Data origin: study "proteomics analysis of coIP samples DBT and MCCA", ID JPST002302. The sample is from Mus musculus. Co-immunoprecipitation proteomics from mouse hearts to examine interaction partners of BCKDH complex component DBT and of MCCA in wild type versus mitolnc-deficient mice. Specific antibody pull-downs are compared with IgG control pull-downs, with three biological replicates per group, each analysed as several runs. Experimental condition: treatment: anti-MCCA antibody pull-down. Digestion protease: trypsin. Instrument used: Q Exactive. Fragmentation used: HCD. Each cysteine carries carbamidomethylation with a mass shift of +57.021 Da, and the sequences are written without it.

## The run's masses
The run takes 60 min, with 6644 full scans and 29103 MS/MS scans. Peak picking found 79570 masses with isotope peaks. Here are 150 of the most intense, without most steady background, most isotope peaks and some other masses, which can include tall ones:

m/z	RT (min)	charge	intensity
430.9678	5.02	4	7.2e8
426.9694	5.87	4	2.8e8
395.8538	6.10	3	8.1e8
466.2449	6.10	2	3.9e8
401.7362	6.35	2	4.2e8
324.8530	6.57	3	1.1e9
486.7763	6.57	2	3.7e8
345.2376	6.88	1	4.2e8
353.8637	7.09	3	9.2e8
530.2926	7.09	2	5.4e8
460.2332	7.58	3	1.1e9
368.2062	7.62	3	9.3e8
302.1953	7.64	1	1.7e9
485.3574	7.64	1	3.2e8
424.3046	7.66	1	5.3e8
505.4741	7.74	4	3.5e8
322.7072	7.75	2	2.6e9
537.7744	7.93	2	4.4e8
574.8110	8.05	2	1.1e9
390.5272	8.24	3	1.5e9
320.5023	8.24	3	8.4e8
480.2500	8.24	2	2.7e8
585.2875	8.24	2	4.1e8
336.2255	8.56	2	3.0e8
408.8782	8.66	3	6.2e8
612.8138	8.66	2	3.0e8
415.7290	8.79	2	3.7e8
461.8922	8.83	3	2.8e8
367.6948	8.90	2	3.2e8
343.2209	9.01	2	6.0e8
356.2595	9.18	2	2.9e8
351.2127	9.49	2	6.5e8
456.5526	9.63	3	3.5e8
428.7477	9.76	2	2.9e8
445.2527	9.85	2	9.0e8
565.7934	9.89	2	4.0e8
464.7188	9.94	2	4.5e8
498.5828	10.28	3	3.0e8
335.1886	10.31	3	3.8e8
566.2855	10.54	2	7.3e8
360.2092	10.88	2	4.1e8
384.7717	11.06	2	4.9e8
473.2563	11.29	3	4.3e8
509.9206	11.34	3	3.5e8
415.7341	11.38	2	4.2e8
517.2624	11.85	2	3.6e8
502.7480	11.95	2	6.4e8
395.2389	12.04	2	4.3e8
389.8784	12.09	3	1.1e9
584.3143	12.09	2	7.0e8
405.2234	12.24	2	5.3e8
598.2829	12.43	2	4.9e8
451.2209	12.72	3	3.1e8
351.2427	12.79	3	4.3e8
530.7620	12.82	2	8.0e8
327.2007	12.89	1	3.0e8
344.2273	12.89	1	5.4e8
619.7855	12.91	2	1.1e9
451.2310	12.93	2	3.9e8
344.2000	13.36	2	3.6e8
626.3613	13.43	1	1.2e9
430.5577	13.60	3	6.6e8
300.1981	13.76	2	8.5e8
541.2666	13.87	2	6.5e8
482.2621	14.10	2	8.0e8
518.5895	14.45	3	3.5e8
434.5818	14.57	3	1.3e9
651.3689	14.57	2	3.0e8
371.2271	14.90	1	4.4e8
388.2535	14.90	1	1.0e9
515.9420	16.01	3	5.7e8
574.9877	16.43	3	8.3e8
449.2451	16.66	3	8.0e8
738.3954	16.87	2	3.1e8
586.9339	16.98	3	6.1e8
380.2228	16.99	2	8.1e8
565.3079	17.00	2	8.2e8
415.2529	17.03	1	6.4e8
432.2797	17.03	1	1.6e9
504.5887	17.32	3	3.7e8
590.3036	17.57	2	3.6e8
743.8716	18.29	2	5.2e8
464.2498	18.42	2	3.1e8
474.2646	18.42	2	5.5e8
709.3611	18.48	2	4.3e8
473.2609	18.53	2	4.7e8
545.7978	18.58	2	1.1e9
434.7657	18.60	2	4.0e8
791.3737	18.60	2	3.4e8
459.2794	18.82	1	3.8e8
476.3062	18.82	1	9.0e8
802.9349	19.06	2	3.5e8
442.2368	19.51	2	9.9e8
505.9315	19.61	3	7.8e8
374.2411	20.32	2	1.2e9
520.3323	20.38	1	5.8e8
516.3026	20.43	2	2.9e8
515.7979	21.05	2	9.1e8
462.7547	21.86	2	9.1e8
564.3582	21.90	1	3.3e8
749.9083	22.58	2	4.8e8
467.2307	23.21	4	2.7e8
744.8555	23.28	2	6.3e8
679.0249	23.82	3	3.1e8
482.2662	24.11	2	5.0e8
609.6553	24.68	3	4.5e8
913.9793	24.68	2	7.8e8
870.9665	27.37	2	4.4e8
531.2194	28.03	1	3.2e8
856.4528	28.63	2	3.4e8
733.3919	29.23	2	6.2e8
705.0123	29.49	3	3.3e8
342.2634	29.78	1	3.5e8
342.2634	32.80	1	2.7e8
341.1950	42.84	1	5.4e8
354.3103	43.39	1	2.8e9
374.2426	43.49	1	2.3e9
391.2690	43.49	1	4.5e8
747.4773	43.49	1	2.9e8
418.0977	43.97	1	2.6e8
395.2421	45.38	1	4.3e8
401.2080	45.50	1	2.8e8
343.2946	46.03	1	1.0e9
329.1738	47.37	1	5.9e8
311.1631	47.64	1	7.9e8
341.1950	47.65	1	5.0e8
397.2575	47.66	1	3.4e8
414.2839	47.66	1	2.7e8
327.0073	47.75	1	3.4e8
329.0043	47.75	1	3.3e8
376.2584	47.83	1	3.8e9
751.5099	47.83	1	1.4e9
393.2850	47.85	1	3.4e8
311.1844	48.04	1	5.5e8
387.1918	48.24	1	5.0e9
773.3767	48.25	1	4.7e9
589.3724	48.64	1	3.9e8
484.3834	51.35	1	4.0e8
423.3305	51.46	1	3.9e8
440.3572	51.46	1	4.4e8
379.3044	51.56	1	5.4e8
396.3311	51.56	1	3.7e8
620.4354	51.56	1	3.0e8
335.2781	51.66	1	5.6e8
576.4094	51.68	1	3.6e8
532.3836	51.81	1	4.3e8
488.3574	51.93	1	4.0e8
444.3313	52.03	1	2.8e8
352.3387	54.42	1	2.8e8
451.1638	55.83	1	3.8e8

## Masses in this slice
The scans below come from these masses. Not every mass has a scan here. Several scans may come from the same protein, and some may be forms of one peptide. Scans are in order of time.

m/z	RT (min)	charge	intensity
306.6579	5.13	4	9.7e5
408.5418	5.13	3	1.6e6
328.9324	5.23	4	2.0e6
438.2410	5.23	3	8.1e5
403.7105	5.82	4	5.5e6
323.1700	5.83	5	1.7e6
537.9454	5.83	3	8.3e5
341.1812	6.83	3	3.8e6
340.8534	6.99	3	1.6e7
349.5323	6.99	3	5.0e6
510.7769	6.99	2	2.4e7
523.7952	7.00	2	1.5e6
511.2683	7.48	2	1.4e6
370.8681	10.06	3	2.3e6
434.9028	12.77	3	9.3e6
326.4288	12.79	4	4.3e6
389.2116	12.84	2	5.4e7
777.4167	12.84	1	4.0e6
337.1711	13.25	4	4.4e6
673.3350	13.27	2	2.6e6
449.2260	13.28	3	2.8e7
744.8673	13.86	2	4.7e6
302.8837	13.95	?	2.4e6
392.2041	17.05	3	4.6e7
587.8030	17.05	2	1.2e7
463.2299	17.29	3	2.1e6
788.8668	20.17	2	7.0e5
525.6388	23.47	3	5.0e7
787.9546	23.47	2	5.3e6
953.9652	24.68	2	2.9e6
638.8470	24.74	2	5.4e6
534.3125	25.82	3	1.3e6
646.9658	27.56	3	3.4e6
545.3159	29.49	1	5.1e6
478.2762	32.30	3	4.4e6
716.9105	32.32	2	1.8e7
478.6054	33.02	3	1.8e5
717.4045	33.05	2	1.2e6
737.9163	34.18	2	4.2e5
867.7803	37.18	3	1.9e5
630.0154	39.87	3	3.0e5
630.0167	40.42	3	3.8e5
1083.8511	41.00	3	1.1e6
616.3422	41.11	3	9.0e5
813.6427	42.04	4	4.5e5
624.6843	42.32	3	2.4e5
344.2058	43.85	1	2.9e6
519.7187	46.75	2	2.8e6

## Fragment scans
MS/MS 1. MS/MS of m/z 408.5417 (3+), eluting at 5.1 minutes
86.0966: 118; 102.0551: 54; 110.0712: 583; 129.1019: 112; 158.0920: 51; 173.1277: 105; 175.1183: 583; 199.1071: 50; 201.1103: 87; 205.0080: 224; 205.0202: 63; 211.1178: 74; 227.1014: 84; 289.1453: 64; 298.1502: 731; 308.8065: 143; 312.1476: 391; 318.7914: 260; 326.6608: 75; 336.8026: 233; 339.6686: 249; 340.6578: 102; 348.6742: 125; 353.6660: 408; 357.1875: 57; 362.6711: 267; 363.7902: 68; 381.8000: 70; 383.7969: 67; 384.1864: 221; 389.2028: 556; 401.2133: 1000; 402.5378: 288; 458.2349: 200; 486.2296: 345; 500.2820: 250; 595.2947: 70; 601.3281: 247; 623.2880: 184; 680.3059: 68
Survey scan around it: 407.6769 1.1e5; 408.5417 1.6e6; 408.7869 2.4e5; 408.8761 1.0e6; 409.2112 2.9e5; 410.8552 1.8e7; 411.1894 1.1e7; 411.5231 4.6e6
Plausible peptides: none found

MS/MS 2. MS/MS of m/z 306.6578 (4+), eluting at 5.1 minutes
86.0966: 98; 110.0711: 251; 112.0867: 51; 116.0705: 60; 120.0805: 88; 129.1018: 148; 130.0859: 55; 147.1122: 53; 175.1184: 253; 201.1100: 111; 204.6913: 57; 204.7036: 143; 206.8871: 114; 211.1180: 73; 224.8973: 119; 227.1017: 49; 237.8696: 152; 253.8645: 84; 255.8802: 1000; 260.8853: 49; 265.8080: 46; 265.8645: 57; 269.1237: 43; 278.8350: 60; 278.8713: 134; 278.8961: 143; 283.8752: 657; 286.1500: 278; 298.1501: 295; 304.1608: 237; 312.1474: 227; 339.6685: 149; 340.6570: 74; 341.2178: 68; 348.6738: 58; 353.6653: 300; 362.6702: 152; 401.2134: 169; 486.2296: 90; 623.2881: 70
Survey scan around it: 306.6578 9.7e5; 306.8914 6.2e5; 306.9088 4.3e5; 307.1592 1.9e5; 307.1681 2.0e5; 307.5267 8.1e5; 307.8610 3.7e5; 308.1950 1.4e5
Plausible peptides: no reliable match

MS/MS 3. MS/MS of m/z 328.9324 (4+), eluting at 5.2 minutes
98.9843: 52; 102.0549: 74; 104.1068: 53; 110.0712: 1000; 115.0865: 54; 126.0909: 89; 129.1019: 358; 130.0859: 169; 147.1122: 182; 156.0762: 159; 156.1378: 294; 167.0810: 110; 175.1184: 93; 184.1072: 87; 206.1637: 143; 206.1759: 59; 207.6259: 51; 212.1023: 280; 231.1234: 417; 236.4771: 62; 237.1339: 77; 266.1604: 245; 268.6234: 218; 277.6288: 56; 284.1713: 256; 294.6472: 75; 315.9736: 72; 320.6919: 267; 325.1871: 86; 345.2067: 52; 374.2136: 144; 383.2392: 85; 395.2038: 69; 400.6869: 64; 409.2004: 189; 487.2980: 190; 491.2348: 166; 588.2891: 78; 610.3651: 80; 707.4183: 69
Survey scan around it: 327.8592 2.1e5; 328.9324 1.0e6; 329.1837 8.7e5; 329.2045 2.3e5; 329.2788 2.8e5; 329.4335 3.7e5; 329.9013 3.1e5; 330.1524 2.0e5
Plausible peptides:
1) PNEKHPNLVHK (0.99)
Protein: Glycogen debranching enzyme (Agl, F8VPN4)
Fragment matches: 102.0549 immonium E | 110.0712 immonium H | 129.1019 y1-H2O | 130.0859 y1-NH3 | 147.1122 y1 | 184.1072 a2 | 212.1023 b2 | 236.4771 y6^3+ | 237.1339 int. VH | 266.1604 y2-H2O | 284.1713 y2 | 294.6472 b5-H2O^2+ | 325.1871 int. PNL | 383.2392 y3 | 395.2038 int. EKH | 400.6869 b7-NH3^2+ | 409.2004 b7^2+ | 588.2891 b5-H2O | 610.3651 y5 | 707.4183 y6

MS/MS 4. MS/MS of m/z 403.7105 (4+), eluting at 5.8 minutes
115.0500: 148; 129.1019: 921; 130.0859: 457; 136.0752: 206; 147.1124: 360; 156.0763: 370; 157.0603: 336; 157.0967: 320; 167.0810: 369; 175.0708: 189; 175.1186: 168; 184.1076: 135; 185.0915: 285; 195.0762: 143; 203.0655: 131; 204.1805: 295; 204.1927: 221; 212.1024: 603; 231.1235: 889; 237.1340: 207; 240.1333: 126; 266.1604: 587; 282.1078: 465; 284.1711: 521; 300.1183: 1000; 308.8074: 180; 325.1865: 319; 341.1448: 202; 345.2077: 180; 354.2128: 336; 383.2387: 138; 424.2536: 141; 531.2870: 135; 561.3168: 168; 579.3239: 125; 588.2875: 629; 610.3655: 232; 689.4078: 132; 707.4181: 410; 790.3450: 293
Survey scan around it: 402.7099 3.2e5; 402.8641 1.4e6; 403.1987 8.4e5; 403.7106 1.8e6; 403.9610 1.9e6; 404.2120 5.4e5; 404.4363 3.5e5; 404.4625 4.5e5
Against scan 3, the neutral mass is about 299.11 Da heavier. Shared peaks include scan 3's y1, y2, y3, y5 and y6.
Plausible peptides:
1) PSDPNEKHPNLVHK (0.99)
Protein: Glycogen debranching enzyme (Agl, F8VPN4)
Fragment matches: 129.1019 y1-H2O | 130.0859 y1-NH3 | 147.1124 y1 | 157.0967 a2 | 167.0810 b2-H2O | 185.0915 b2 | 266.1604 y2-H2O | 282.1078 b3-H2O | 284.1711 y2 | 300.1183 b3 | 325.1865 int. PNL | 341.1448 int. PNE | 354.2128 y6^2+ | 383.2387 y3 | 424.2536 int. PNLV | 561.3168 int. PNLVH | 610.3655 y5 | 707.4181 y6

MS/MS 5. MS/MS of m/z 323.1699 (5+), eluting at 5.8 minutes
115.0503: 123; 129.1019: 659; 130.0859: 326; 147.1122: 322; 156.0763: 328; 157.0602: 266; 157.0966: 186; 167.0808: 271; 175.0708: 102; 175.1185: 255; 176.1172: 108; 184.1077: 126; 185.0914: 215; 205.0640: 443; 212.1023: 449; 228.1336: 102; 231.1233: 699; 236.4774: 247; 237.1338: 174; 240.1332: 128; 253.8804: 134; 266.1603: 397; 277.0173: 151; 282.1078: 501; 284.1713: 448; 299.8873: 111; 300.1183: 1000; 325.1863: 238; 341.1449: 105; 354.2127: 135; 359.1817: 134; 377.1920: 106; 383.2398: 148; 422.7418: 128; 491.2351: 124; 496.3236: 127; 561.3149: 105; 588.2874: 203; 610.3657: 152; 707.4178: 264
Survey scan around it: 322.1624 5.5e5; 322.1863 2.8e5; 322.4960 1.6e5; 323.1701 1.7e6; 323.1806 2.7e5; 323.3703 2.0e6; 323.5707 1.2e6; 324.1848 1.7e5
The same neutral mass as scan 4, in a different charge state and at about the same time. Recurring here: that scan's b2, b3, y1, y2, y3, y5, y6 and y6^2+.
Plausible peptides:
1) PSDPNEKHPNLVHK (0.99)
Protein: Glycogen debranching enzyme (Agl, F8VPN4)
Fragment matches: 129.1019 y1-H2O | 130.0859 y1-NH3 | 147.1122 y1 | 157.0966 a2 | 167.0808 b2-H2O | 184.1077 int. PN-CO | 185.0914 b2 | 212.1023 int. PN | 228.1336 int. NL | 236.4774 y6^3+ | 237.1338 int. VH | 266.1603 y2-H2O | 282.1078 b3-H2O | 284.1713 y2 | 300.1183 b3 | 325.1863 int. PNL | 341.1449 int. PNE | 354.2127 y6^2+ | 383.2398 y3 | 422.7418 y7^2+ | 496.3236 y4 | 561.3149 int. PNLVH | 610.3657 y5 | 707.4178 y6

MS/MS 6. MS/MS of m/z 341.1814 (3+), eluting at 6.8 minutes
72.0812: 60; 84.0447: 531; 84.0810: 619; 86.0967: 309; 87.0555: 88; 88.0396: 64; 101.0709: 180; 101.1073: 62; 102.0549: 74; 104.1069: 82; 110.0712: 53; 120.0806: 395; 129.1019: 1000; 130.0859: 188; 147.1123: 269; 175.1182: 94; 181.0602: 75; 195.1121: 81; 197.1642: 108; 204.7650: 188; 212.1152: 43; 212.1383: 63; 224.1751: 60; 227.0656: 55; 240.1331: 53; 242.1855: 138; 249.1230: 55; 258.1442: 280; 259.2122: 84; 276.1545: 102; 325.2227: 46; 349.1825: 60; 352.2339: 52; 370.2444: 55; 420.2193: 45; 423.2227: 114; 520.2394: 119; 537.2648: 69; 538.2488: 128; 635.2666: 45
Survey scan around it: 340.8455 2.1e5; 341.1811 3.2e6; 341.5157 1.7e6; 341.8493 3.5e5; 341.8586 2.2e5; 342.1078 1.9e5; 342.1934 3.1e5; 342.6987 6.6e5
Plausible peptides:
1) KIQNN[Deamidated]FEK (0.60)
2) KIQN[Deamidated]NFEK (0.35)
Protein: Glycogen debranching enzyme (Agl, F8VPN4)
Fragment matches (first sequence): 84.0447 immonium E-H2O | 84.0810 immonium K-NH3 | 86.0967 immonium L/I | 87.0555 immonium N | 101.0709 immonium Q | 101.1073 a1 | 102.0549 immonium E | 120.0806 immonium F | 129.1019 y1-H2O | 130.0859 y1-NH3 | 147.1123 y1 | 212.1152 y3^2+ | 224.1751 b2-H2O | 242.1855 b2 | 258.1442 y2-H2O | 276.1545 y2 | 352.2339 b3-H2O | 370.2444 b3 | 423.2227 y3 | 520.2394 y4-H2O | 538.2488 y4 | 635.2666 y5-NH3

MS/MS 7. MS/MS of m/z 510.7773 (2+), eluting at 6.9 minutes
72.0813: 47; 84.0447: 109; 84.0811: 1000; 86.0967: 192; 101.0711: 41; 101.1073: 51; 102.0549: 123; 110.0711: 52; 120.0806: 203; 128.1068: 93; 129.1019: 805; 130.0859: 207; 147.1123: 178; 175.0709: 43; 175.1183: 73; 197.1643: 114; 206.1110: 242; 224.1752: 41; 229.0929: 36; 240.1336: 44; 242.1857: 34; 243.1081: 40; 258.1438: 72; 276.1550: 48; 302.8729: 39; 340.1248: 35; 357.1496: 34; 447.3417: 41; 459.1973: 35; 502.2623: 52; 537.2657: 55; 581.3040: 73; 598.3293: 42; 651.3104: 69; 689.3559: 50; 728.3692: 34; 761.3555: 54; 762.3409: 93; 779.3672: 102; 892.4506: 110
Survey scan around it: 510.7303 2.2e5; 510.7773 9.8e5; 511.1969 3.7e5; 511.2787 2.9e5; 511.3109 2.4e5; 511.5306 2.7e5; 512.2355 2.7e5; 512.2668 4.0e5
Plausible peptides:
1) KIQNNFEK (0.99)
Protein: Glycogen debranching enzyme (Agl, F8VPN4)
Fragment matches: 84.0447 immonium E-H2O | 84.0811 immonium K-NH3 | 86.0967 immonium L/I | 101.0711 immonium Q | 101.1073 a1 | 102.0549 immonium E | 120.0806 immonium F | 129.1019 y1-H2O | 130.0859 y1-NH3 | 147.1123 y1 | 224.1752 b2-H2O | 242.1857 b2 | 258.1438 y2-H2O | 276.1550 y2 | 357.1496 int. QNN | 502.2623 p-NH3^2+ | 537.2657 y4 | 581.3040 b5-NH3 | 598.3293 b5 | 651.3104 y5 | 728.3692 b6-NH3 | 761.3555 y6-H2O | 762.3409 y6-NH3 | 779.3672 y6 | 892.4506 y7

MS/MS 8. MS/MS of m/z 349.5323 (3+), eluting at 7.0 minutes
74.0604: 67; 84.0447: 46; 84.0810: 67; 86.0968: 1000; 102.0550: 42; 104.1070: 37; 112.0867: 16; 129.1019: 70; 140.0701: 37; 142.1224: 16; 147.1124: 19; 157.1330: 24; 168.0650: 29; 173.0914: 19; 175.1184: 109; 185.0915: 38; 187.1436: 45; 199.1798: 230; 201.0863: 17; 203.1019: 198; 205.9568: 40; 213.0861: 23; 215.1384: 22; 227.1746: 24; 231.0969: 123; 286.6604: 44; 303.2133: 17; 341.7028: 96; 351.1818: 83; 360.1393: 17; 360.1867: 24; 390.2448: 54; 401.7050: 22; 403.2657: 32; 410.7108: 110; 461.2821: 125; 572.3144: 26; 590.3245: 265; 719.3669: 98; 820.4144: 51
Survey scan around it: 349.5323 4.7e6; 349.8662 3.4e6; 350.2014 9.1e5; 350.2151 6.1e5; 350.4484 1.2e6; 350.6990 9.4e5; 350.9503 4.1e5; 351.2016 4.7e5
Plausible peptides:
1) LITEEASKR (0.99)
Protein: Isocitrate dehydrogenase [NAD] subunit alpha, mitochondrial (Idh3a, Q9D6R2)
Fragment matches: 74.0604 immonium T | 84.0447 immonium E-H2O | 84.0810 immonium K-NH3 | 86.0968 immonium L/I | 102.0550 immonium E | 112.0867 immonium R-NH3 | 173.0914 int. EA-CO | 175.1184 y1 | 187.1436 int. IT-CO | 199.1798 a2 | 201.0863 int. EA | 203.1019 int. TE-CO | 213.0861 int. TE-H2O | 215.1384 int. IT | 227.1746 b2 | 231.0969 int. TE | 286.6604 y5-H2O^2+ | 303.2133 y2 | 351.1818 y6-H2O^2+ | 360.1393 int. TEE | 360.1867 y6^2+ | 390.2448 y3 | 401.7050 y7-H2O^2+ | 410.7108 y7^2+ | 461.2821 y4 | 572.3144 y5-H2O | 590.3245 y5 | 719.3669 y6 | 820.4144 y7

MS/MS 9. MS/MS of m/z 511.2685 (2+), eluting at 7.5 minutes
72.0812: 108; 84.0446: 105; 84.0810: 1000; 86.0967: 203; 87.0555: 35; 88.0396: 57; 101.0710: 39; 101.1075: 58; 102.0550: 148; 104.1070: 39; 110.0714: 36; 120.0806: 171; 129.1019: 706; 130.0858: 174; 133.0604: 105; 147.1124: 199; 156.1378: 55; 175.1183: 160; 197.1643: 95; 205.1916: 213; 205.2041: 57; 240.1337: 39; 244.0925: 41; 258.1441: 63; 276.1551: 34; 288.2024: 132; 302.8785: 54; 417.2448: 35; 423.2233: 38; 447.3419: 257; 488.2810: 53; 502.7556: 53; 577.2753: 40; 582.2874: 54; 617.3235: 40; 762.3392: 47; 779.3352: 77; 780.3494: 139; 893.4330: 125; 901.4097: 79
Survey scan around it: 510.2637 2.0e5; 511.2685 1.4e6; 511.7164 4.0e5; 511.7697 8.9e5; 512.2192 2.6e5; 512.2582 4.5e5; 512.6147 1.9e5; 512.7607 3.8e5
Against scan 7, the neutral mass is about 0.98 Da heavier. Recurring here: that scan's y1 and y2. Moved by the same mass: that scan's y6 to 780.3494, y7 to 893.4330.
Plausible peptides:
1) KIQ[Deamidated]NNFEK (0.55)
2) KIQNN[Deamidated]FEK (0.25)
3) KIQN[Deamidated]NFEK (0.15)
Protein: Glycogen debranching enzyme (Agl, F8VPN4)
Fragment matches (first sequence): 84.0446 immonium E-H2O | 84.0810 immonium K-NH3 | 86.0967 immonium L/I | 87.0555 immonium N | 101.1075 a1 | 102.0550 immonium E | 120.0806 immonium F | 129.1019 y1-H2O | 130.0858 y1-NH3 | 147.1124 y1 | 258.1441 y2-H2O | 276.1551 y2 | 423.2233 y3 | 502.7556 p-NH3^2+ | 582.2874 b5-NH3 | 762.3392 y6-H2O | 780.3494 y6 | 893.4330 y7

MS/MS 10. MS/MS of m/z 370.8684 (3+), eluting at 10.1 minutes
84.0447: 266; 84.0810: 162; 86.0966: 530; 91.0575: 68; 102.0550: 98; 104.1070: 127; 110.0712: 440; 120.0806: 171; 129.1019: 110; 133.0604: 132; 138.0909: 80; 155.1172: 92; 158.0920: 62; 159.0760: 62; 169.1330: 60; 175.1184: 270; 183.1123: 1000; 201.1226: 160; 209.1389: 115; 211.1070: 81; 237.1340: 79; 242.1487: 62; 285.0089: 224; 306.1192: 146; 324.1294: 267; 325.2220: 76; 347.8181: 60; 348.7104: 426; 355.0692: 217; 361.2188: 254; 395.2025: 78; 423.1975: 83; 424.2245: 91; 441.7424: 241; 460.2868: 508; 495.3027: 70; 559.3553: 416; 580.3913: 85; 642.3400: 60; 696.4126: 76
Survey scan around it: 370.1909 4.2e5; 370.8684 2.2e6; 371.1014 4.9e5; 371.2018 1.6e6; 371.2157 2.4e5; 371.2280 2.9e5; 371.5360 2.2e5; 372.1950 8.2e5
Plausible peptides:
1) EVGEHVVSVR (0.99)
Protein: Filamin-C (Flnc, Q8VHX6)
Fragment matches: 84.0447 immonium E-H2O | 102.0550 a1 | 110.0712 immonium H | 158.0920 y1-NH3 | 175.1184 y1 | 201.1226 a2 | 211.1070 b2-H2O | 306.1192 int. GEH-H2O | 324.1294 int. GEH | 348.7104 y6^2+ | 361.2188 y3 | 423.1975 int. VGEH | 441.7424 y8^2+ | 460.2868 y4 | 559.3553 y5 | 696.4126 y6

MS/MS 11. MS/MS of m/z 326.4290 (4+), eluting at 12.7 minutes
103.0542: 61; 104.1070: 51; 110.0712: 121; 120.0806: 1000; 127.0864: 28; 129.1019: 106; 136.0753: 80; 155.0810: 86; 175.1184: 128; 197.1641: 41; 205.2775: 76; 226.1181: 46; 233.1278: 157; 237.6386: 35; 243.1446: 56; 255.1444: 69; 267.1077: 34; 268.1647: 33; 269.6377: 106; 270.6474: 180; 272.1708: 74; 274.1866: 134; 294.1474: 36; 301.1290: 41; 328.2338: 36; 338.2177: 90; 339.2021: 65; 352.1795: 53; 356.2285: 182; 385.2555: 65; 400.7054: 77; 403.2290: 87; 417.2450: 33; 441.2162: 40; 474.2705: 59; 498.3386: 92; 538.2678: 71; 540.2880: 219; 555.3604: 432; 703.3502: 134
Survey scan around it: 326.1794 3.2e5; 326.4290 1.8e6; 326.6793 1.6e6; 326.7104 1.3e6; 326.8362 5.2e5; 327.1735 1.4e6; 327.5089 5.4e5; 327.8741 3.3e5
Plausible peptides:
1) KNIFPYHEVR (0.99)
Protein: Glycogen debranching enzyme (Agl, F8VPN4)
Fragment matches: 110.0712 immonium H | 120.0806 immonium F | 136.0753 immonium Y | 175.1184 y1 | 226.1181 b2-NH3 | 243.1446 b2 | 267.1077 int. HE | 270.6474 y4^2+ | 274.1866 y2 | 301.1290 int. YH | 328.2338 a3 | 338.2177 b3-H2O | 339.2021 b3-NH3 | 352.1795 y5^2+ | 356.2285 b3 | 400.7054 y6^2+ | 403.2290 y3 | 540.2880 y4 | 703.3502 y5

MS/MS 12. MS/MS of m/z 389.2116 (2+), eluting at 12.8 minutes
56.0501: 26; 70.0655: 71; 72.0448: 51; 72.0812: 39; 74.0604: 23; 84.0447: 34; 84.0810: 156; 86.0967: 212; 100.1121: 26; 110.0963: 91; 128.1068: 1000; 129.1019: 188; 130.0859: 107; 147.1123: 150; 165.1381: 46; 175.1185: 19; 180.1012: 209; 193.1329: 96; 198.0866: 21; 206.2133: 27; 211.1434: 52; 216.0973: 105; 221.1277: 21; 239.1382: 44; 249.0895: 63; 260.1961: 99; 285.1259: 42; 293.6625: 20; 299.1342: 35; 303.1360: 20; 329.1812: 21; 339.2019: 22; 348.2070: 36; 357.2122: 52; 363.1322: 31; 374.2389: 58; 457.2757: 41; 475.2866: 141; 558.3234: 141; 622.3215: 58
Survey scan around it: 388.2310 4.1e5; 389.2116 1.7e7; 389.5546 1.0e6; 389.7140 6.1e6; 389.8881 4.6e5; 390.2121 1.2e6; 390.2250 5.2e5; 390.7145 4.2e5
Plausible peptides:
1) [Acetyl]-IM[Oxidation]ASGIK (0.85)
Protein: PR domain zinc finger protein 2 (Prdm2, A2A7B5)
Fragment matches: 84.0810 immonium K-NH3 | 86.0967 immonium L/I | 128.1068 a1 | 129.1019 y1-H2O | 130.0859 y1-NH3 | 147.1123 y1 | 198.0866 int. ASG-H2O | 216.0973 int. ASG | 239.1382 b2-CH4SO | 260.1961 y2 | 285.1259 b2-H2O | 303.1360 b2 | 329.1812 int. ASGI | 357.2122 p-CH4SO^2+ | 363.1322 int. M[Oxidation]ASG | 457.2757 y5-H2O | 475.2866 y5 | 558.3234 y6-CH4SO | 622.3215 y6

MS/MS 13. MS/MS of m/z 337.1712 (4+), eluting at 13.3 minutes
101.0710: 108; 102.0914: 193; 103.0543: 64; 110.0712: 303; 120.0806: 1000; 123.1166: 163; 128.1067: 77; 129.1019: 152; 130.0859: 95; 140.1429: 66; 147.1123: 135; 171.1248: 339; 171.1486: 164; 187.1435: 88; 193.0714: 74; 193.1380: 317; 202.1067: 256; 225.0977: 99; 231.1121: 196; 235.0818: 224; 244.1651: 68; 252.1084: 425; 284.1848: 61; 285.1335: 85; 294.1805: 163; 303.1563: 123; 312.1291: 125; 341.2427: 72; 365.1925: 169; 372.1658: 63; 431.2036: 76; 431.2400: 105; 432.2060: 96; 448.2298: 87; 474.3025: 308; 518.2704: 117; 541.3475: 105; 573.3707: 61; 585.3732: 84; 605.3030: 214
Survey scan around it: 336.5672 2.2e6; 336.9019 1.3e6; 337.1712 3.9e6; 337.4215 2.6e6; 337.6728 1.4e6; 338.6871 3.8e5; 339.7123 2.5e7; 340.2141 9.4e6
Plausible peptides:
1) NHLTQFSSHFK (0.99)
Protein: Glycogen debranching enzyme (Agl, F8VPN4)
Fragment matches: 101.0710 immonium Q | 110.0712 immonium H | 120.0806 immonium F | 129.1019 y1-H2O | 130.0859 y1-NH3 | 147.1123 y1 | 225.0977 int. SH | 235.0818 b2-NH3 | 252.1084 b2 | 285.1335 int. HF | 294.1805 y2 | 303.1563 y5^2+ | 312.1291 int. SSH | 365.1925 b3 | 372.1658 int. SHF | 431.2400 y3 | 432.2060 y7-NH3^2+ | 448.2298 b4-H2O | 518.2704 y4 | 605.3030 y5

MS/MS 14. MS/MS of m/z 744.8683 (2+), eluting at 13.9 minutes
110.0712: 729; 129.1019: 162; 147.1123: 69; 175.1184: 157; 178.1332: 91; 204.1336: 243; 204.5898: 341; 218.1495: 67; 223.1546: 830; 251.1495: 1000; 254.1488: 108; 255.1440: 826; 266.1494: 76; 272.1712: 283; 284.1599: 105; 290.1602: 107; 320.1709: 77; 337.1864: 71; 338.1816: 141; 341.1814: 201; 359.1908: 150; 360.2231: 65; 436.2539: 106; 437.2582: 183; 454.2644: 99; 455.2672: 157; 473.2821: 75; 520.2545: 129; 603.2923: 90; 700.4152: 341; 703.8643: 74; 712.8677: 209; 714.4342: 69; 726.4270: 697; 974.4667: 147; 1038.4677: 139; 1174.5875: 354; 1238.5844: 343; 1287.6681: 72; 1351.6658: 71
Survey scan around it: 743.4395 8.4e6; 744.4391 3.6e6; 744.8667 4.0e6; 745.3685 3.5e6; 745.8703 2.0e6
Plausible peptides:
1) HLSLGSVQM[Oxidation]CGVGK (0.99)
Protein: Glycogen debranching enzyme (Agl, F8VPN4)
Fragment matches: 110.0712 immonium H | 129.1019 y1-H2O | 147.1123 y1 | 204.1336 y2 | 223.1546 a2 | 251.1495 b2 | 320.1709 b3-H2O | 338.1816 b3 | 360.2231 y4 | 520.2545 y5 | 603.2923 y6-CH4SO | 712.8677 p-CH4SO^2+ | 974.4667 y10-CH4SO | 1038.4677 y10 | 1174.5875 y12-CH4SO | 1238.5844 y12 | 1287.6681 y13-CH4SO | 1351.6658 y13

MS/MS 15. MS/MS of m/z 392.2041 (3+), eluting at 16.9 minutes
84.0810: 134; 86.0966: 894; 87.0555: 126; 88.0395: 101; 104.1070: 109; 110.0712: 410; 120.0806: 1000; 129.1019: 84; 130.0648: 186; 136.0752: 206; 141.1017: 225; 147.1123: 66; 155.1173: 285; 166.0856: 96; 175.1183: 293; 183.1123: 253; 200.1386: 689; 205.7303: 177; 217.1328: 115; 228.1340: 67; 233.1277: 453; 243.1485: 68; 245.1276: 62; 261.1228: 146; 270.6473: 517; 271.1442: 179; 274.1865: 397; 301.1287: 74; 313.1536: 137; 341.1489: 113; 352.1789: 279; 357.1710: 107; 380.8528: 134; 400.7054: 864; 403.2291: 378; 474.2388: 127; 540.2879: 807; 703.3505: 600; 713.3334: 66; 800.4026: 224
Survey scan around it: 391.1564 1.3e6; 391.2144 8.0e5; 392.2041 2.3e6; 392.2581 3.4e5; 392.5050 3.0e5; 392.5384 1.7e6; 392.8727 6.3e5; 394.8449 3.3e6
Compared with scan 11, the neutral mass is about 128.10 Da lighter. The peaks in common include that scan's y1, y2, y3, y4, y4^2+, y5, y5^2+ and y6^2+. Moved by the same mass: scan 11's b3 to 228.1340 (b2 here).
Plausible peptides:
1) NIFPYHEVR (0.99)
Protein: Glycogen debranching enzyme (Agl, F8VPN4)
Fragment matches: 86.0966 immonium L/I | 87.0555 a1 | 110.0712 immonium H | 120.0806 immonium F | 136.0752 immonium Y | 175.1183 y1 | 200.1386 a2 | 217.1328 int. FP-CO | 228.1340 b2 | 233.1277 int. PY-CO | 245.1276 int. FP | 261.1228 int. PY | 270.6473 y4^2+ | 274.1865 y2 | 301.1287 int. YH | 352.1789 y5^2+ | 400.7054 y6^2+ | 403.2291 y3 | 474.2388 y7^2+ | 540.2879 y4 | 703.3505 y5 | 800.4026 y6

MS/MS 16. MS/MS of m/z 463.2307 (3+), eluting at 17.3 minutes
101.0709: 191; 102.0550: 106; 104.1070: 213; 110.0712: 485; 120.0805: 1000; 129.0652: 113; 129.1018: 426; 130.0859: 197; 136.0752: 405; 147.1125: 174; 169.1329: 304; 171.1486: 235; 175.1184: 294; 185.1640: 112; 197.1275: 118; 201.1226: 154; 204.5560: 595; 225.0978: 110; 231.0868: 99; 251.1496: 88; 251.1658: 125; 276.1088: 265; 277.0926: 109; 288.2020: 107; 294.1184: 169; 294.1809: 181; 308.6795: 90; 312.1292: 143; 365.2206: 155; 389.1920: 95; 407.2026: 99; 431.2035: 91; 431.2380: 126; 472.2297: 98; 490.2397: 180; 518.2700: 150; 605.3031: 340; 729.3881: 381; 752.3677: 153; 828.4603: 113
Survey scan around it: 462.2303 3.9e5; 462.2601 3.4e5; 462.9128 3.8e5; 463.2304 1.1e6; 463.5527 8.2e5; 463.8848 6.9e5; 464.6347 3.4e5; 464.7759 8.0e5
Compared with scan 13, this peptide measures about 42.01 Da heavier. Shared peaks include that scan's y1, y2, y3, y4 and y5. Shifted by that mass: scan 13's b2 to 294.1184, b3 to 407.2026.
Plausible peptides:
1) [Acetyl]-NHLTQFSSHFK (0.85)
Protein: Glycogen debranching enzyme (Agl, F8VPN4)
Fragment matches: 101.0709 immonium Q | 110.0712 immonium H | 120.0805 immonium F | 129.0652 a1 | 129.1018 y1-H2O | 130.0859 y1-NH3 | 147.1125 y1 | 225.0978 int. SH | 251.1496 int. HL | 276.1088 b2-H2O | 277.0926 b2-NH3 | 294.1184 b2 | 294.1809 y2 | 312.1292 int. SSH | 389.1920 b3-H2O | 407.2026 b3 | 431.2380 y3 | 490.2397 b4-H2O | 518.2700 y4 | 605.3031 y5 | 752.3677 y6

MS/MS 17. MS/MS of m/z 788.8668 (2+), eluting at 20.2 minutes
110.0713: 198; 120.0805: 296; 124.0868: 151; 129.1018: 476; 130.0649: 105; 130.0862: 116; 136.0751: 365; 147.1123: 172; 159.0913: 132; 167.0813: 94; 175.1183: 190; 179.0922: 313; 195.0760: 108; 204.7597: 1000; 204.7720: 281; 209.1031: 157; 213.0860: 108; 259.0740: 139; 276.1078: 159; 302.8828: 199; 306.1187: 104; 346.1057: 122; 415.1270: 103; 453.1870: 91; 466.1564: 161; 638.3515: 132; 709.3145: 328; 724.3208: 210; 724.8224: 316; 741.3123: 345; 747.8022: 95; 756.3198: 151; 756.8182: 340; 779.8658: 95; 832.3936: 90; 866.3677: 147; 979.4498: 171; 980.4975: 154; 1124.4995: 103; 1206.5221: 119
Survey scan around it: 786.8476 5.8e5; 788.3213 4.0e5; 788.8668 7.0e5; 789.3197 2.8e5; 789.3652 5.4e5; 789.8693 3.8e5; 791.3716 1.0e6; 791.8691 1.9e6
Plausible peptides:
1) QM[Oxidation]SSFVQN[Deamidated]GSTFVK (0.50)
2) QM[Oxidation]SSFVQ[Deamidated]NGSTFVK (0.05)
Protein: Glycogen debranching enzyme (Agl, F8VPN4), if the peptide is right
Fragment matches (first sequence): 120.0805 immonium F | 129.1018 y1-H2O | 130.0862 y1-NH3 | 147.1123 y1 | 259.0740 b2-NH3 | 346.1057 b3-NH3 | 638.3515 y6 | 779.8658 p-H2O^2+ | 980.4975 y9

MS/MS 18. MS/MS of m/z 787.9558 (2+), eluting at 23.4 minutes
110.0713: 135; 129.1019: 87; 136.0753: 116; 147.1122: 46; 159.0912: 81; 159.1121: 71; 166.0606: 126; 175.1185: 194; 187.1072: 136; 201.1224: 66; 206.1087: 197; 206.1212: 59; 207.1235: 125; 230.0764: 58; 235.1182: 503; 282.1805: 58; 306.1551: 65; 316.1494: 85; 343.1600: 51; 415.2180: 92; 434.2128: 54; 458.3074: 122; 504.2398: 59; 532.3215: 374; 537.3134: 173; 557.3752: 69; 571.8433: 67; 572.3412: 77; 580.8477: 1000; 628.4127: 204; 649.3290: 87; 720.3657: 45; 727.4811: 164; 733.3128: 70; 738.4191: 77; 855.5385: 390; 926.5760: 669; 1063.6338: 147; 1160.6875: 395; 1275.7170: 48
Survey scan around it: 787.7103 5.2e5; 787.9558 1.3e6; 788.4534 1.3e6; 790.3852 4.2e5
Plausible peptides:
1) VSLDPHAQVAVGILR (0.99)
Protein: Glycogen debranching enzyme (Agl, F8VPN4)
Fragment matches: 110.0713 immonium H | 159.1121 a2 | 175.1185 y1 | 187.1072 b2 | 201.1224 int. SL | 207.1235 int. PH-CO | 235.1182 int. PH | 282.1805 b3-H2O | 306.1551 int. PHA | 316.1494 int. SLD | 415.2180 b4 | 434.2128 int. PHAQ | 458.3074 y4 | 532.3215 y10^2+ | 557.3752 y5 | 580.8477 y11^2+ | 628.4127 y6 | 649.3290 b6 | 720.3657 b7 | 727.4811 y7 | 738.4191 y14^2+ | 855.5385 y8 | 926.5760 y9 | 1063.6338 y10 | 1160.6875 y11 | 1275.7170 y12

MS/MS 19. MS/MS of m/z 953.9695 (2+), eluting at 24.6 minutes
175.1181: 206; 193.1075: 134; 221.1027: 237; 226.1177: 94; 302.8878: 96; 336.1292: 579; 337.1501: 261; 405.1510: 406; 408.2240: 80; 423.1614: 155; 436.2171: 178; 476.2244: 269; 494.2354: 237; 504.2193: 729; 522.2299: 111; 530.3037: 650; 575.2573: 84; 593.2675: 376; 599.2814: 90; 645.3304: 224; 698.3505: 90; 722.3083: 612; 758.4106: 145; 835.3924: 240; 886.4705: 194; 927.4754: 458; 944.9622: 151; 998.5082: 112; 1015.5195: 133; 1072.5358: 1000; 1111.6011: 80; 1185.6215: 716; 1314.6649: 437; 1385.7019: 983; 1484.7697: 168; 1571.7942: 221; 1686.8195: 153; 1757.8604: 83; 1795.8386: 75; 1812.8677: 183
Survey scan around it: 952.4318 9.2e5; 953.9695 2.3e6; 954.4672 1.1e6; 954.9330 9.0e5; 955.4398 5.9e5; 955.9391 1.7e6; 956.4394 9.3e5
Plausible peptides: no confident match

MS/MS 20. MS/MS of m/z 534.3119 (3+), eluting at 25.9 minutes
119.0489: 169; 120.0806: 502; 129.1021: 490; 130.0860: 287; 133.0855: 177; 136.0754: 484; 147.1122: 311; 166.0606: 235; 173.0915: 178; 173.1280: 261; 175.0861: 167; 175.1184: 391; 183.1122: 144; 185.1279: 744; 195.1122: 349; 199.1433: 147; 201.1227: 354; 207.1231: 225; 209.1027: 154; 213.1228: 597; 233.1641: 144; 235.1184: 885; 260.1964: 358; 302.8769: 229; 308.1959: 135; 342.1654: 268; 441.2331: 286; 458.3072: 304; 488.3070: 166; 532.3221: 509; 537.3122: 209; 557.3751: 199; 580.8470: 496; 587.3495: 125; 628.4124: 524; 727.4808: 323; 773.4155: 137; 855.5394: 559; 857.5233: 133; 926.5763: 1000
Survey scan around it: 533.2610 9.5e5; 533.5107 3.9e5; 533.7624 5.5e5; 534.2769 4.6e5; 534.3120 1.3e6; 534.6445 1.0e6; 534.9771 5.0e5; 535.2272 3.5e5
Compared with scan 18, this peptide measures about 26.02 Da heavier. Shared peaks include that scan's y4, y5, y6, y7, y8, y9, y10^2+ and y11^2+. Shifted by that mass: scan 18's b2 to 213.1228, b4 to 441.2331.
Plausible peptides:
1) [Delta:H(2)C(2)]-VSLDPHAQVAVGILR (0.85)
Protein: Glycogen debranching enzyme (Agl, F8VPN4)
Fragment matches: 173.1280 int. SL-CO | 175.1184 y1 | 183.1122 int. SL-H2O | 185.1279 a2 | 195.1122 b2-H2O | 201.1227 int. SL | 207.1231 int. PH-CO | 209.1027 int. HA | 213.1228 b2 | 235.1184 int. PH | 308.1959 b3-H2O | 441.2331 b4 | 458.3072 y4 | 532.3221 y10^2+ | 557.3751 y5 | 580.8470 y11^2+ | 628.4124 y6 | 727.4808 y7 | 855.5394 y8 | 926.5763 y9

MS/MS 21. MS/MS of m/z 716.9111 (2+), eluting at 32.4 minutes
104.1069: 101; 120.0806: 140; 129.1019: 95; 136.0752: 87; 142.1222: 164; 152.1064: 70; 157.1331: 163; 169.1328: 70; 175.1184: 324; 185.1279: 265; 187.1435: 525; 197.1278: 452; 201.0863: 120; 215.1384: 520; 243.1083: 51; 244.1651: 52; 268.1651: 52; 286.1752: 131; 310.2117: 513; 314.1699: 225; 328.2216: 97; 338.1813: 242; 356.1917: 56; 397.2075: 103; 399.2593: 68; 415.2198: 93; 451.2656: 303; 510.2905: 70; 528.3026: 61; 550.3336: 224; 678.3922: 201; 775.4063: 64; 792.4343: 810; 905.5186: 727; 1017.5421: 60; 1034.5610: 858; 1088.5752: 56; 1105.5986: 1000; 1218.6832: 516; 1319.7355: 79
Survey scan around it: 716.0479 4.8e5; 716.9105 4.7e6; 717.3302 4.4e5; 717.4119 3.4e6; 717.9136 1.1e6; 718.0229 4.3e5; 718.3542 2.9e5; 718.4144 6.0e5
Plausible peptides:
1) LTLAELNQVLYR (0.99)
Protein: Glycogen debranching enzyme (Agl, F8VPN4)
Fragment matches: 136.0752 immonium Y | 157.1331 int. LA-CO | 175.1184 y1 | 185.1279 int. LA | 187.1435 a2 | 197.1278 b2-H2O | 201.0863 int. AE | 215.1384 b2 | 243.1083 int. NQ | 268.1651 int. TLA-H2O | 286.1752 int. TLA | 310.2117 b3-H2O | 314.1699 int. LAE | 328.2216 b3 | 338.1813 y2 | 356.1917 int. LNQ | 399.2593 b4 | 415.2198 int. TLAE | 451.2656 y3 | 510.2905 b5-H2O | 528.3026 b5 | 550.3336 y4 | 678.3922 y5 | 775.4063 y6-NH3 | 792.4343 y6 | 905.5186 y7 | 1017.5421 y8-NH3 | 1034.5610 y8 | 1088.5752 y9-NH3 | 1105.5986 y9 | 1218.6832 y10 | 1319.7355 y11

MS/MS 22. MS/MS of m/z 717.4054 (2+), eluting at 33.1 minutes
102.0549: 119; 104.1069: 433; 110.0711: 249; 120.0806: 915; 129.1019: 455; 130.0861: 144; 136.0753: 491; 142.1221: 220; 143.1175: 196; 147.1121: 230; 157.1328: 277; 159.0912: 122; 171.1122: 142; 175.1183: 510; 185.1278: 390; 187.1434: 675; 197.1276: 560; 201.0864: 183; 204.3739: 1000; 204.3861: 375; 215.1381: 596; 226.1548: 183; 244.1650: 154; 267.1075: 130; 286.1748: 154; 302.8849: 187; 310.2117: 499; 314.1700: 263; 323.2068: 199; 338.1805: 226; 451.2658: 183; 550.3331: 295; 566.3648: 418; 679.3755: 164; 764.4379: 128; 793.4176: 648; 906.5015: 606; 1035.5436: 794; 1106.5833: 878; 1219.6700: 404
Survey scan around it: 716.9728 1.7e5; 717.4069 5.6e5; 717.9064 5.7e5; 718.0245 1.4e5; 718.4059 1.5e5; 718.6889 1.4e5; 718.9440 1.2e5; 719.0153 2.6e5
Compared with scan 21, the neutral mass is about 0.99 Da heavier. The peaks in common include that scan's b2, y1, y2, y3 and y4. Shifted by that mass: scan 21's y5 to 679.3755, y6 to 793.4176, y7 to 906.5015, y8 to 1035.5436, y9 to 1106.5833.
Plausible peptides:
1) LTLAELNQ[Deamidated]VLYR (0.98)
Protein: Glycogen debranching enzyme (Agl, F8VPN4)
Fragment matches: 102.0549 immonium E | 136.0753 immonium Y | 157.1328 int. LA-CO | 175.1183 y1 | 185.1278 int. LA | 187.1434 a2 | 197.1276 b2-H2O | 201.0864 int. AE | 215.1381 b2 | 286.1748 int. TLA | 310.2117 b3-H2O | 314.1700 int. LAE | 338.1805 y2 | 451.2658 y3 | 550.3331 y4 | 679.3755 y5 | 793.4176 y6 | 906.5015 y7 | 1035.5436 y8 | 1106.5833 y9 | 1219.6700 y10

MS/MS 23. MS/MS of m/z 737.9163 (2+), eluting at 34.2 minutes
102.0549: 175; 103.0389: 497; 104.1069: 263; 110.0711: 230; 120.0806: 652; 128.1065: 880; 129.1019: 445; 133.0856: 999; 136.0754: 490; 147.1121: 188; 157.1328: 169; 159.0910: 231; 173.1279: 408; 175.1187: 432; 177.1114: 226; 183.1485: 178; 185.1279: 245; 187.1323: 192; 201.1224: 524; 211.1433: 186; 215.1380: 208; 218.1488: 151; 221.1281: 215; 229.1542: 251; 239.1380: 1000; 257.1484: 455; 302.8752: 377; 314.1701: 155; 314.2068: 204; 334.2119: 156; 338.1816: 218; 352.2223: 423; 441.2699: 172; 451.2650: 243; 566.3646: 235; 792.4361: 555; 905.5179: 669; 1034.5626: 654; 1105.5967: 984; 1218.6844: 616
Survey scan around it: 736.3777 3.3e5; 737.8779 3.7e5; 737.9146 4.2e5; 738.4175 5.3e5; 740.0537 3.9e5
Against scan 21, this peptide measures about 42.01 Da heavier. Recurring here: scan 21's y1, y2, y3, y6, y7, y8, y9 and y10. Shifted by that mass: that scan's b2 to 257.1484, b4 to 441.2699.
Plausible peptides:
1) [Acetyl]-LTLAELNQVLYR (0.80)
Protein: Glycogen debranching enzyme (Agl, F8VPN4), if the peptide is right
Fragment matches: 102.0549 immonium E | 128.1065 a1 | 136.0754 immonium Y | 157.1328 int. LA-CO | 175.1187 y1 | 185.1279 int. LA | 215.1380 int. TL | 229.1542 a2 | 239.1380 b2-H2O | 257.1484 b2 | 314.1701 int. LAE | 338.1816 y2 | 352.2223 b3-H2O | 441.2699 b4 | 451.2650 y3 | 792.4361 y6 | 905.5179 y7 | 1034.5626 y8 | 1105.5967 y9 | 1218.6844 y10

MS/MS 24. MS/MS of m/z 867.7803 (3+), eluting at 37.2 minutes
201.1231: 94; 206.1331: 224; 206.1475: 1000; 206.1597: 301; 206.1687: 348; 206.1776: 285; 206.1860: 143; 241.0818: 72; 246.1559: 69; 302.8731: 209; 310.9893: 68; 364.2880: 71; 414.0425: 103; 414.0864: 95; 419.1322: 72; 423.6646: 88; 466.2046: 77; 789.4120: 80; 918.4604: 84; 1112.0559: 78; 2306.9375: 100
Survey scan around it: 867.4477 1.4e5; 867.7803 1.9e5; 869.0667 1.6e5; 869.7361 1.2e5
Plausible peptides:
1) LSGGHSLHETSTVLVETVTKSSSSR picked at isotope +2 (0.45)
Protein: Filamin-C (Flnc, Q8VHX6), if the peptide is right
Fragment matches: 201.1231 b2 | 789.4120 b8 | 918.4604 b9

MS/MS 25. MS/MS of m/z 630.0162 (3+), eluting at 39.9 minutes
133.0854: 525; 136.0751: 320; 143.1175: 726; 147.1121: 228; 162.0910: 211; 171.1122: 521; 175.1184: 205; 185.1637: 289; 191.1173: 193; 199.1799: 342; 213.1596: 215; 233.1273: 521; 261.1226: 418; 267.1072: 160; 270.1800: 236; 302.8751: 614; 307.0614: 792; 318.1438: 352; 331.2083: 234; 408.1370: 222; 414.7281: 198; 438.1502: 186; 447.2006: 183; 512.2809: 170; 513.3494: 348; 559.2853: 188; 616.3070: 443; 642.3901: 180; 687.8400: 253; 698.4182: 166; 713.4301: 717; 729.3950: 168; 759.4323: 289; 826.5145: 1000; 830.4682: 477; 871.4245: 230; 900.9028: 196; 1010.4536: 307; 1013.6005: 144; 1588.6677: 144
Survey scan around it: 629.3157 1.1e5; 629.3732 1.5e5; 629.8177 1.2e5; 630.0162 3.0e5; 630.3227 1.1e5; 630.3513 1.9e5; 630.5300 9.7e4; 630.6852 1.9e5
Plausible peptides:
1) [Delta:H(2)C(2)]-YAGLQGLM[Oxidation]SVLAEIRPK (0.90)
Protein: Glycogen debranching enzyme (Agl, F8VPN4)
Fragment matches: 136.0751 immonium Y | 147.1121 y1 | 162.0910 a1 | 233.1273 a2 | 261.1226 b2 | 318.1438 b3 | 513.3494 y4 | 559.2853 b5 | 616.3070 b6 | 642.3901 y5 | 713.4301 y6 | 729.3950 b7 | 826.5145 y7

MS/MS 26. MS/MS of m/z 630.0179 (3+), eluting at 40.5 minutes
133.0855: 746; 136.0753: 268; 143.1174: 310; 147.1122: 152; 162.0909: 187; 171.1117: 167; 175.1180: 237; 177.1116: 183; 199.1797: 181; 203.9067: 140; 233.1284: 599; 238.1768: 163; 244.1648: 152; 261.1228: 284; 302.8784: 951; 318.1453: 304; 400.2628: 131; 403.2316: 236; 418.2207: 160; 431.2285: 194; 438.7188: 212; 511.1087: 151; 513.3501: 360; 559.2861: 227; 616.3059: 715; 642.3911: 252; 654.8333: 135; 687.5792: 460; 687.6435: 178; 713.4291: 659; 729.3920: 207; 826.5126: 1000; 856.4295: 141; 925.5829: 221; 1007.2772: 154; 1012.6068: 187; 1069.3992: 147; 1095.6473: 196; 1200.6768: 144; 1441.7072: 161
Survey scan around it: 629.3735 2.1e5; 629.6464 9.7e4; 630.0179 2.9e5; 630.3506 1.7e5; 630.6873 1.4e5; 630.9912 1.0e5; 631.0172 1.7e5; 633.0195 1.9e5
The same precursor as scan 25. The peaks in common include that scan's b5, b6, b7, y1, y4, y5, y6 and y7.
Plausible peptides:
1) [Delta:H(2)C(2)]-YAGLQGLM[Oxidation]SVLAEIRPK (0.90)
Protein: Glycogen debranching enzyme (Agl, F8VPN4)
Fragment matches: 136.0753 immonium Y | 143.1174 int. GL-CO | 147.1122 y1 | 162.0909 a1 | 171.1117 int. GL | 233.1284 a2 | 244.1648 y2 | 261.1228 b2 | 318.1453 b3 | 400.2628 y3 | 403.2316 a4 | 431.2285 b4 | 513.3501 y4 | 559.2861 b5 | 616.3059 b6 | 642.3911 y5 | 713.4291 y6 | 729.3920 b7 | 826.5126 y7 | 925.5829 y8 | 1012.6068 y9 | 1095.6473 y10-CH4SO

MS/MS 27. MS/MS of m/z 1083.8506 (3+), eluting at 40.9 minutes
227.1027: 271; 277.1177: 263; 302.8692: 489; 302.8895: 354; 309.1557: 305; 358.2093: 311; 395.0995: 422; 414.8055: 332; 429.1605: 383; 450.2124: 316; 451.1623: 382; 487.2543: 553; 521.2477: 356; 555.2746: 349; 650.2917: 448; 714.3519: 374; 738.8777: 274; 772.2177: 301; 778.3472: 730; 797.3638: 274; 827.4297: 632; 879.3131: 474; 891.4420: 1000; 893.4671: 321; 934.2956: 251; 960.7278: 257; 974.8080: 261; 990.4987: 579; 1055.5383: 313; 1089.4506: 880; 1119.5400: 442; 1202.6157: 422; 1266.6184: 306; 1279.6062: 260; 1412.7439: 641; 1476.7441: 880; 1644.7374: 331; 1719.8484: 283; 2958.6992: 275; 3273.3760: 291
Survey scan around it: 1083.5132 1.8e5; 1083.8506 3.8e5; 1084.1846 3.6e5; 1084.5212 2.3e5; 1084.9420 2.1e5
Plausible peptides:
1) MYPTDDSAPLPAGTLDQPLFEVIQEAM[Oxidation]QR (0.90)
Protein: Glycogen debranching enzyme (Agl, F8VPN4)
Fragment matches: 358.2093 int. PLF | 429.1605 int. PTDD | 450.2124 y3 | 487.2543 int. PLFE | 521.2477 y4 | 555.2746 int. PAGTLD | 650.2917 y5 | 714.3519 y6-CH4SO | 738.8777 y12^2+ | 778.3472 y6 | 827.4297 y7-CH4SO | 891.4420 y7 | 990.4987 y8 | 1055.5383 y9-CH4SO | 1119.5400 y9 | 1202.6157 y10-CH4SO | 1266.6184 y10 | 1412.7439 y12-CH4SO | 1476.7441 y12 | 1719.8484 y14

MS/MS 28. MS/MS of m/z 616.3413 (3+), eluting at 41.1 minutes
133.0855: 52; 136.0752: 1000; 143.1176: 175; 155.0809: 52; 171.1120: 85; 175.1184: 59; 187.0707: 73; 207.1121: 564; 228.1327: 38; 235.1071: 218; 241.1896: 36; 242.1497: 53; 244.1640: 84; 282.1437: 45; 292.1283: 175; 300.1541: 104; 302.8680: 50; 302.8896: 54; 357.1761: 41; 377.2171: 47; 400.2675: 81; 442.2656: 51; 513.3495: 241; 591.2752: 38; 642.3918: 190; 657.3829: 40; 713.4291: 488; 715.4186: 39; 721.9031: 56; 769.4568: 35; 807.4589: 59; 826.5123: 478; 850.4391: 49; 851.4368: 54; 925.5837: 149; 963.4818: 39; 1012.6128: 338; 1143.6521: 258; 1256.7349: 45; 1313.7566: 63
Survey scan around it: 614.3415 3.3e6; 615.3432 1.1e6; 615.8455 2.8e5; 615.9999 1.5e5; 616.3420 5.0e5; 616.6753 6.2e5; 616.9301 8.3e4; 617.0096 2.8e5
Compared with scan 25, the neutral mass is about 41.02 Da lighter. The peaks in common include scan 25's y4, y5, y6 and y7.
Plausible peptides:
1) YAGLQ[Deamidated]GLMSVLAEIRPK (0.99)
Protein: Glycogen debranching enzyme (Agl, F8VPN4)
Fragment matches: 136.0752 immonium Y | 143.1176 int. GL-CO | 171.1120 int. GL | 187.0707 int. Q[Deamidated]G | 207.1121 a2 | 235.1071 b2 | 242.1497 int. AGL | 244.1640 y2 | 292.1283 b3 | 300.1541 int. GLQ[Deamidated] | 357.1761 int. GLQ[Deamidated]G | 400.2675 y3 | 513.3495 y4 | 591.2752 b6 | 642.3918 y5 | 657.3829 y12^2+ | 713.4291 y6 | 721.9031 y13^2+ | 826.5123 y7 | 925.5837 y8 | 1012.6128 y9 | 1143.6521 y10 | 1256.7349 y11 | 1313.7566 y12

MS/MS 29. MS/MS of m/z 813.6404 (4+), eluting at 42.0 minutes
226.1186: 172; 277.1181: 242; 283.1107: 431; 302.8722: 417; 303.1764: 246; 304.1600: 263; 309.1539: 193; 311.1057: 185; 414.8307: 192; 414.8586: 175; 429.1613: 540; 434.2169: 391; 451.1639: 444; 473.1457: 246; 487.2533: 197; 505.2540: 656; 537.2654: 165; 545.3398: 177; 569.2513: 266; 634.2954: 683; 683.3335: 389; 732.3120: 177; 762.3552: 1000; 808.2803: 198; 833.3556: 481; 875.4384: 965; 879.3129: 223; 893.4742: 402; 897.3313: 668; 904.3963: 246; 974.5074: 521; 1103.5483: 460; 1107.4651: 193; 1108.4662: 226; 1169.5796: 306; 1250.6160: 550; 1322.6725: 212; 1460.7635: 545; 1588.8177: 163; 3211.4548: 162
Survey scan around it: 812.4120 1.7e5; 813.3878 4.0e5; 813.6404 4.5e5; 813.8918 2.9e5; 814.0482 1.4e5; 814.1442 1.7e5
Plausible peptides:
1) M[Oxidation]YPTDDSAPLPAGTLDQPLFEVIQEAMQR picked at isotope +2 (0.95)
Protein: Glycogen debranching enzyme (Agl, F8VPN4)
Fragment matches: 226.1186 int. QP | 277.1181 int. FE | 283.1107 a2 | 303.1764 y2 | 311.1057 b2 | 429.1613 int. PTDD | 434.2169 y3 | 487.2533 int. PLFE | 505.2540 y4 | 634.2954 y5 | 762.3552 y6 | 808.2803 b7-H2O | 875.4384 y7 | 879.3129 b8-H2O | 897.3313 b8 | 974.5074 y8 | 1103.5483 y9 | 1107.4651 b10 | 1108.4662 b10 13C | 1250.6160 y10 | 1460.7635 y12 | 1588.8177 y13

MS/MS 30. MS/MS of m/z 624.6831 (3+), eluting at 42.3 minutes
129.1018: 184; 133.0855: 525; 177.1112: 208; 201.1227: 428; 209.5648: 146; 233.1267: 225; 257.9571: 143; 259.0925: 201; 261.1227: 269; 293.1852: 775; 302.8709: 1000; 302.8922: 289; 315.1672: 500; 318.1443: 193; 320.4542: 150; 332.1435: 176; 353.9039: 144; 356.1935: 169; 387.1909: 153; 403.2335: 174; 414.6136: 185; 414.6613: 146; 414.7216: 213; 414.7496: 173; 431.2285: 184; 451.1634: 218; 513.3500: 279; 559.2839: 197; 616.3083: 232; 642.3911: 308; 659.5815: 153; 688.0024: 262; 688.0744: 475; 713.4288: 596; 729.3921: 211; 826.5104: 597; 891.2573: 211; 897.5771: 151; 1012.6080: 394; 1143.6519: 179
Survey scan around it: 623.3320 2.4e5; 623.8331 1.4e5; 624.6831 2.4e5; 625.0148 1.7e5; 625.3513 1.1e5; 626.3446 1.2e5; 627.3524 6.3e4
Relative to scan 25, the neutral mass is about 16.00 Da lighter. The peaks in common include that scan's b3, b5, b6, b7, y4, y5, y6 and y7.
Plausible peptides:
1) [Delta:H(2)C(2)]-YAGLQGLMSVLAEIRPK (0.90)
Protein: Glycogen debranching enzyme (Agl, F8VPN4)
Fragment matches: 129.1018 y1-H2O | 233.1267 a2 | 261.1227 b2 | 318.1443 b3 | 356.1935 int. GLQG | 403.2335 a4 | 431.2285 b4 | 513.3500 y4 | 559.2839 b5 | 616.3083 b6 | 642.3911 y5 | 713.4288 y6 | 729.3921 b7 | 826.5104 y7 | 1012.6080 y9 | 1143.6519 y10

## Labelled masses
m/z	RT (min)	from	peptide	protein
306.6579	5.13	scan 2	unlabelled	-
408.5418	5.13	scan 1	unlabelled	-
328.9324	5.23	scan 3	PNEKHPNLVHK	Agl
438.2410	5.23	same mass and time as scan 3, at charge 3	PNEKHPNLVHK	Agl
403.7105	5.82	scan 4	PSDPNEKHPNLVHK	Agl
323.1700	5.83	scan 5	PSDPNEKHPNLVHK	Agl
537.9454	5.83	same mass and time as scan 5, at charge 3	PSDPNEKHPNLVHK	Agl
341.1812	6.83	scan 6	KIQNN[Deamidated]FEK (site uncertain)	Agl
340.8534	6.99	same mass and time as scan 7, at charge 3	KIQNNFEK	Agl
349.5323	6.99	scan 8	LITEEASKR	Idh3a
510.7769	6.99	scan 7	KIQNNFEK	Agl
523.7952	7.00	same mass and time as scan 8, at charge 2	LITEEASKR	Idh3a
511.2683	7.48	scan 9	KIQ[Deamidated]NNFEK (site uncertain)	Agl
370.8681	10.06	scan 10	EVGEHVVSVR	Flnc
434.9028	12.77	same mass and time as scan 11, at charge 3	KNIFPYHEVR	Agl
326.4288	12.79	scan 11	KNIFPYHEVR	Agl
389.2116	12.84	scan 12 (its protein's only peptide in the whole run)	[Acetyl]-IM[Oxidation]ASGIK	Prdm2 (rests on one peptide)
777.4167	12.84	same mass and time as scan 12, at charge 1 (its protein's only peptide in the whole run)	[Acetyl]-IM[Oxidation]ASGIK	Prdm2 (rests on one peptide)
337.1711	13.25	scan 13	NHLTQFSSHFK	Agl
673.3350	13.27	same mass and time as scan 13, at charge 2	NHLTQFSSHFK	Agl
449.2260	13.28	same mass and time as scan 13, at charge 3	NHLTQFSSHFK	Agl
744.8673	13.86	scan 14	HLSLGSVQM[Oxidation]CGVGK	Agl
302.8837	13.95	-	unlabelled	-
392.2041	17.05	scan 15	NIFPYHEVR	Agl
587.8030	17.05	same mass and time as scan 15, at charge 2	NIFPYHEVR	Agl
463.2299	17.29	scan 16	[Acetyl]-NHLTQFSSHFK	Agl
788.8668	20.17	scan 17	QM[Oxidation]SSFVQN[Deamidated]GSTFVK (uncertain)	Agl, if the peptide is right
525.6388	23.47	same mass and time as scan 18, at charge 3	VSLDPHAQVAVGILR	Agl
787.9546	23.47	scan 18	VSLDPHAQVAVGILR	Agl
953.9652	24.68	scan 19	unlabelled	-
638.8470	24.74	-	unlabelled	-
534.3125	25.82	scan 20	[Delta:H(2)C(2)]-VSLDPHAQVAVGILR	Agl
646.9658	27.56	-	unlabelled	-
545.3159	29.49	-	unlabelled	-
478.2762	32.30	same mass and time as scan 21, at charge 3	LTLAELNQVLYR	Agl
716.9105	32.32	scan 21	LTLAELNQVLYR	Agl
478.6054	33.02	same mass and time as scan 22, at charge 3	LTLAELNQ[Deamidated]VLYR	Agl
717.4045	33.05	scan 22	LTLAELNQ[Deamidated]VLYR	Agl
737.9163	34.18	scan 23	[Acetyl]-LTLAELNQVLYR (uncertain)	Agl, if the peptide is right
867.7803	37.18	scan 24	LSGGHSLHETSTVLVETVTKSSSSR picked at isotope +2 (only a guess)	Flnc, if the peptide is right
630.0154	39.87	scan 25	[Delta:H(2)C(2)]-YAGLQGLM[Oxidation]SVLAEIRPK	Agl
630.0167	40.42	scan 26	[Delta:H(2)C(2)]-YAGLQGLM[Oxidation]SVLAEIRPK	Agl
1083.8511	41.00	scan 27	MYPTDDSAPLPAGTLDQPLFEVIQEAM[Oxidation]QR	Agl
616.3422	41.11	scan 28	YAGLQ[Deamidated]GLMSVLAEIRPK	Agl
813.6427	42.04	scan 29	M[Oxidation]YPTDDSAPLPAGTLDQPLFEVIQEAMQR picked at isotope +2	Agl
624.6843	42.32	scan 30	[Delta:H(2)C(2)]-YAGLQGLMSVLAEIRPK	Agl
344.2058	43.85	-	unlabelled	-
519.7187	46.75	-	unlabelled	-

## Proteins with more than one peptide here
- Scans 3, 4, 5, 6, 7, 9, 11, 13, 14, 15, 16, 18, 20, 21, 22, 25, 26, 27, 28, 29 and 30: 11 peptides of Glycogen debranching enzyme (Agl, F8VPN4). These scans cover residues 850-875, 899-910, 933-949, 1039-1052, 1182-1210, 1303-1312, 1330-1337 and 1345-1358 of its 1532 residues. Scans 17 and 23 may belong here too.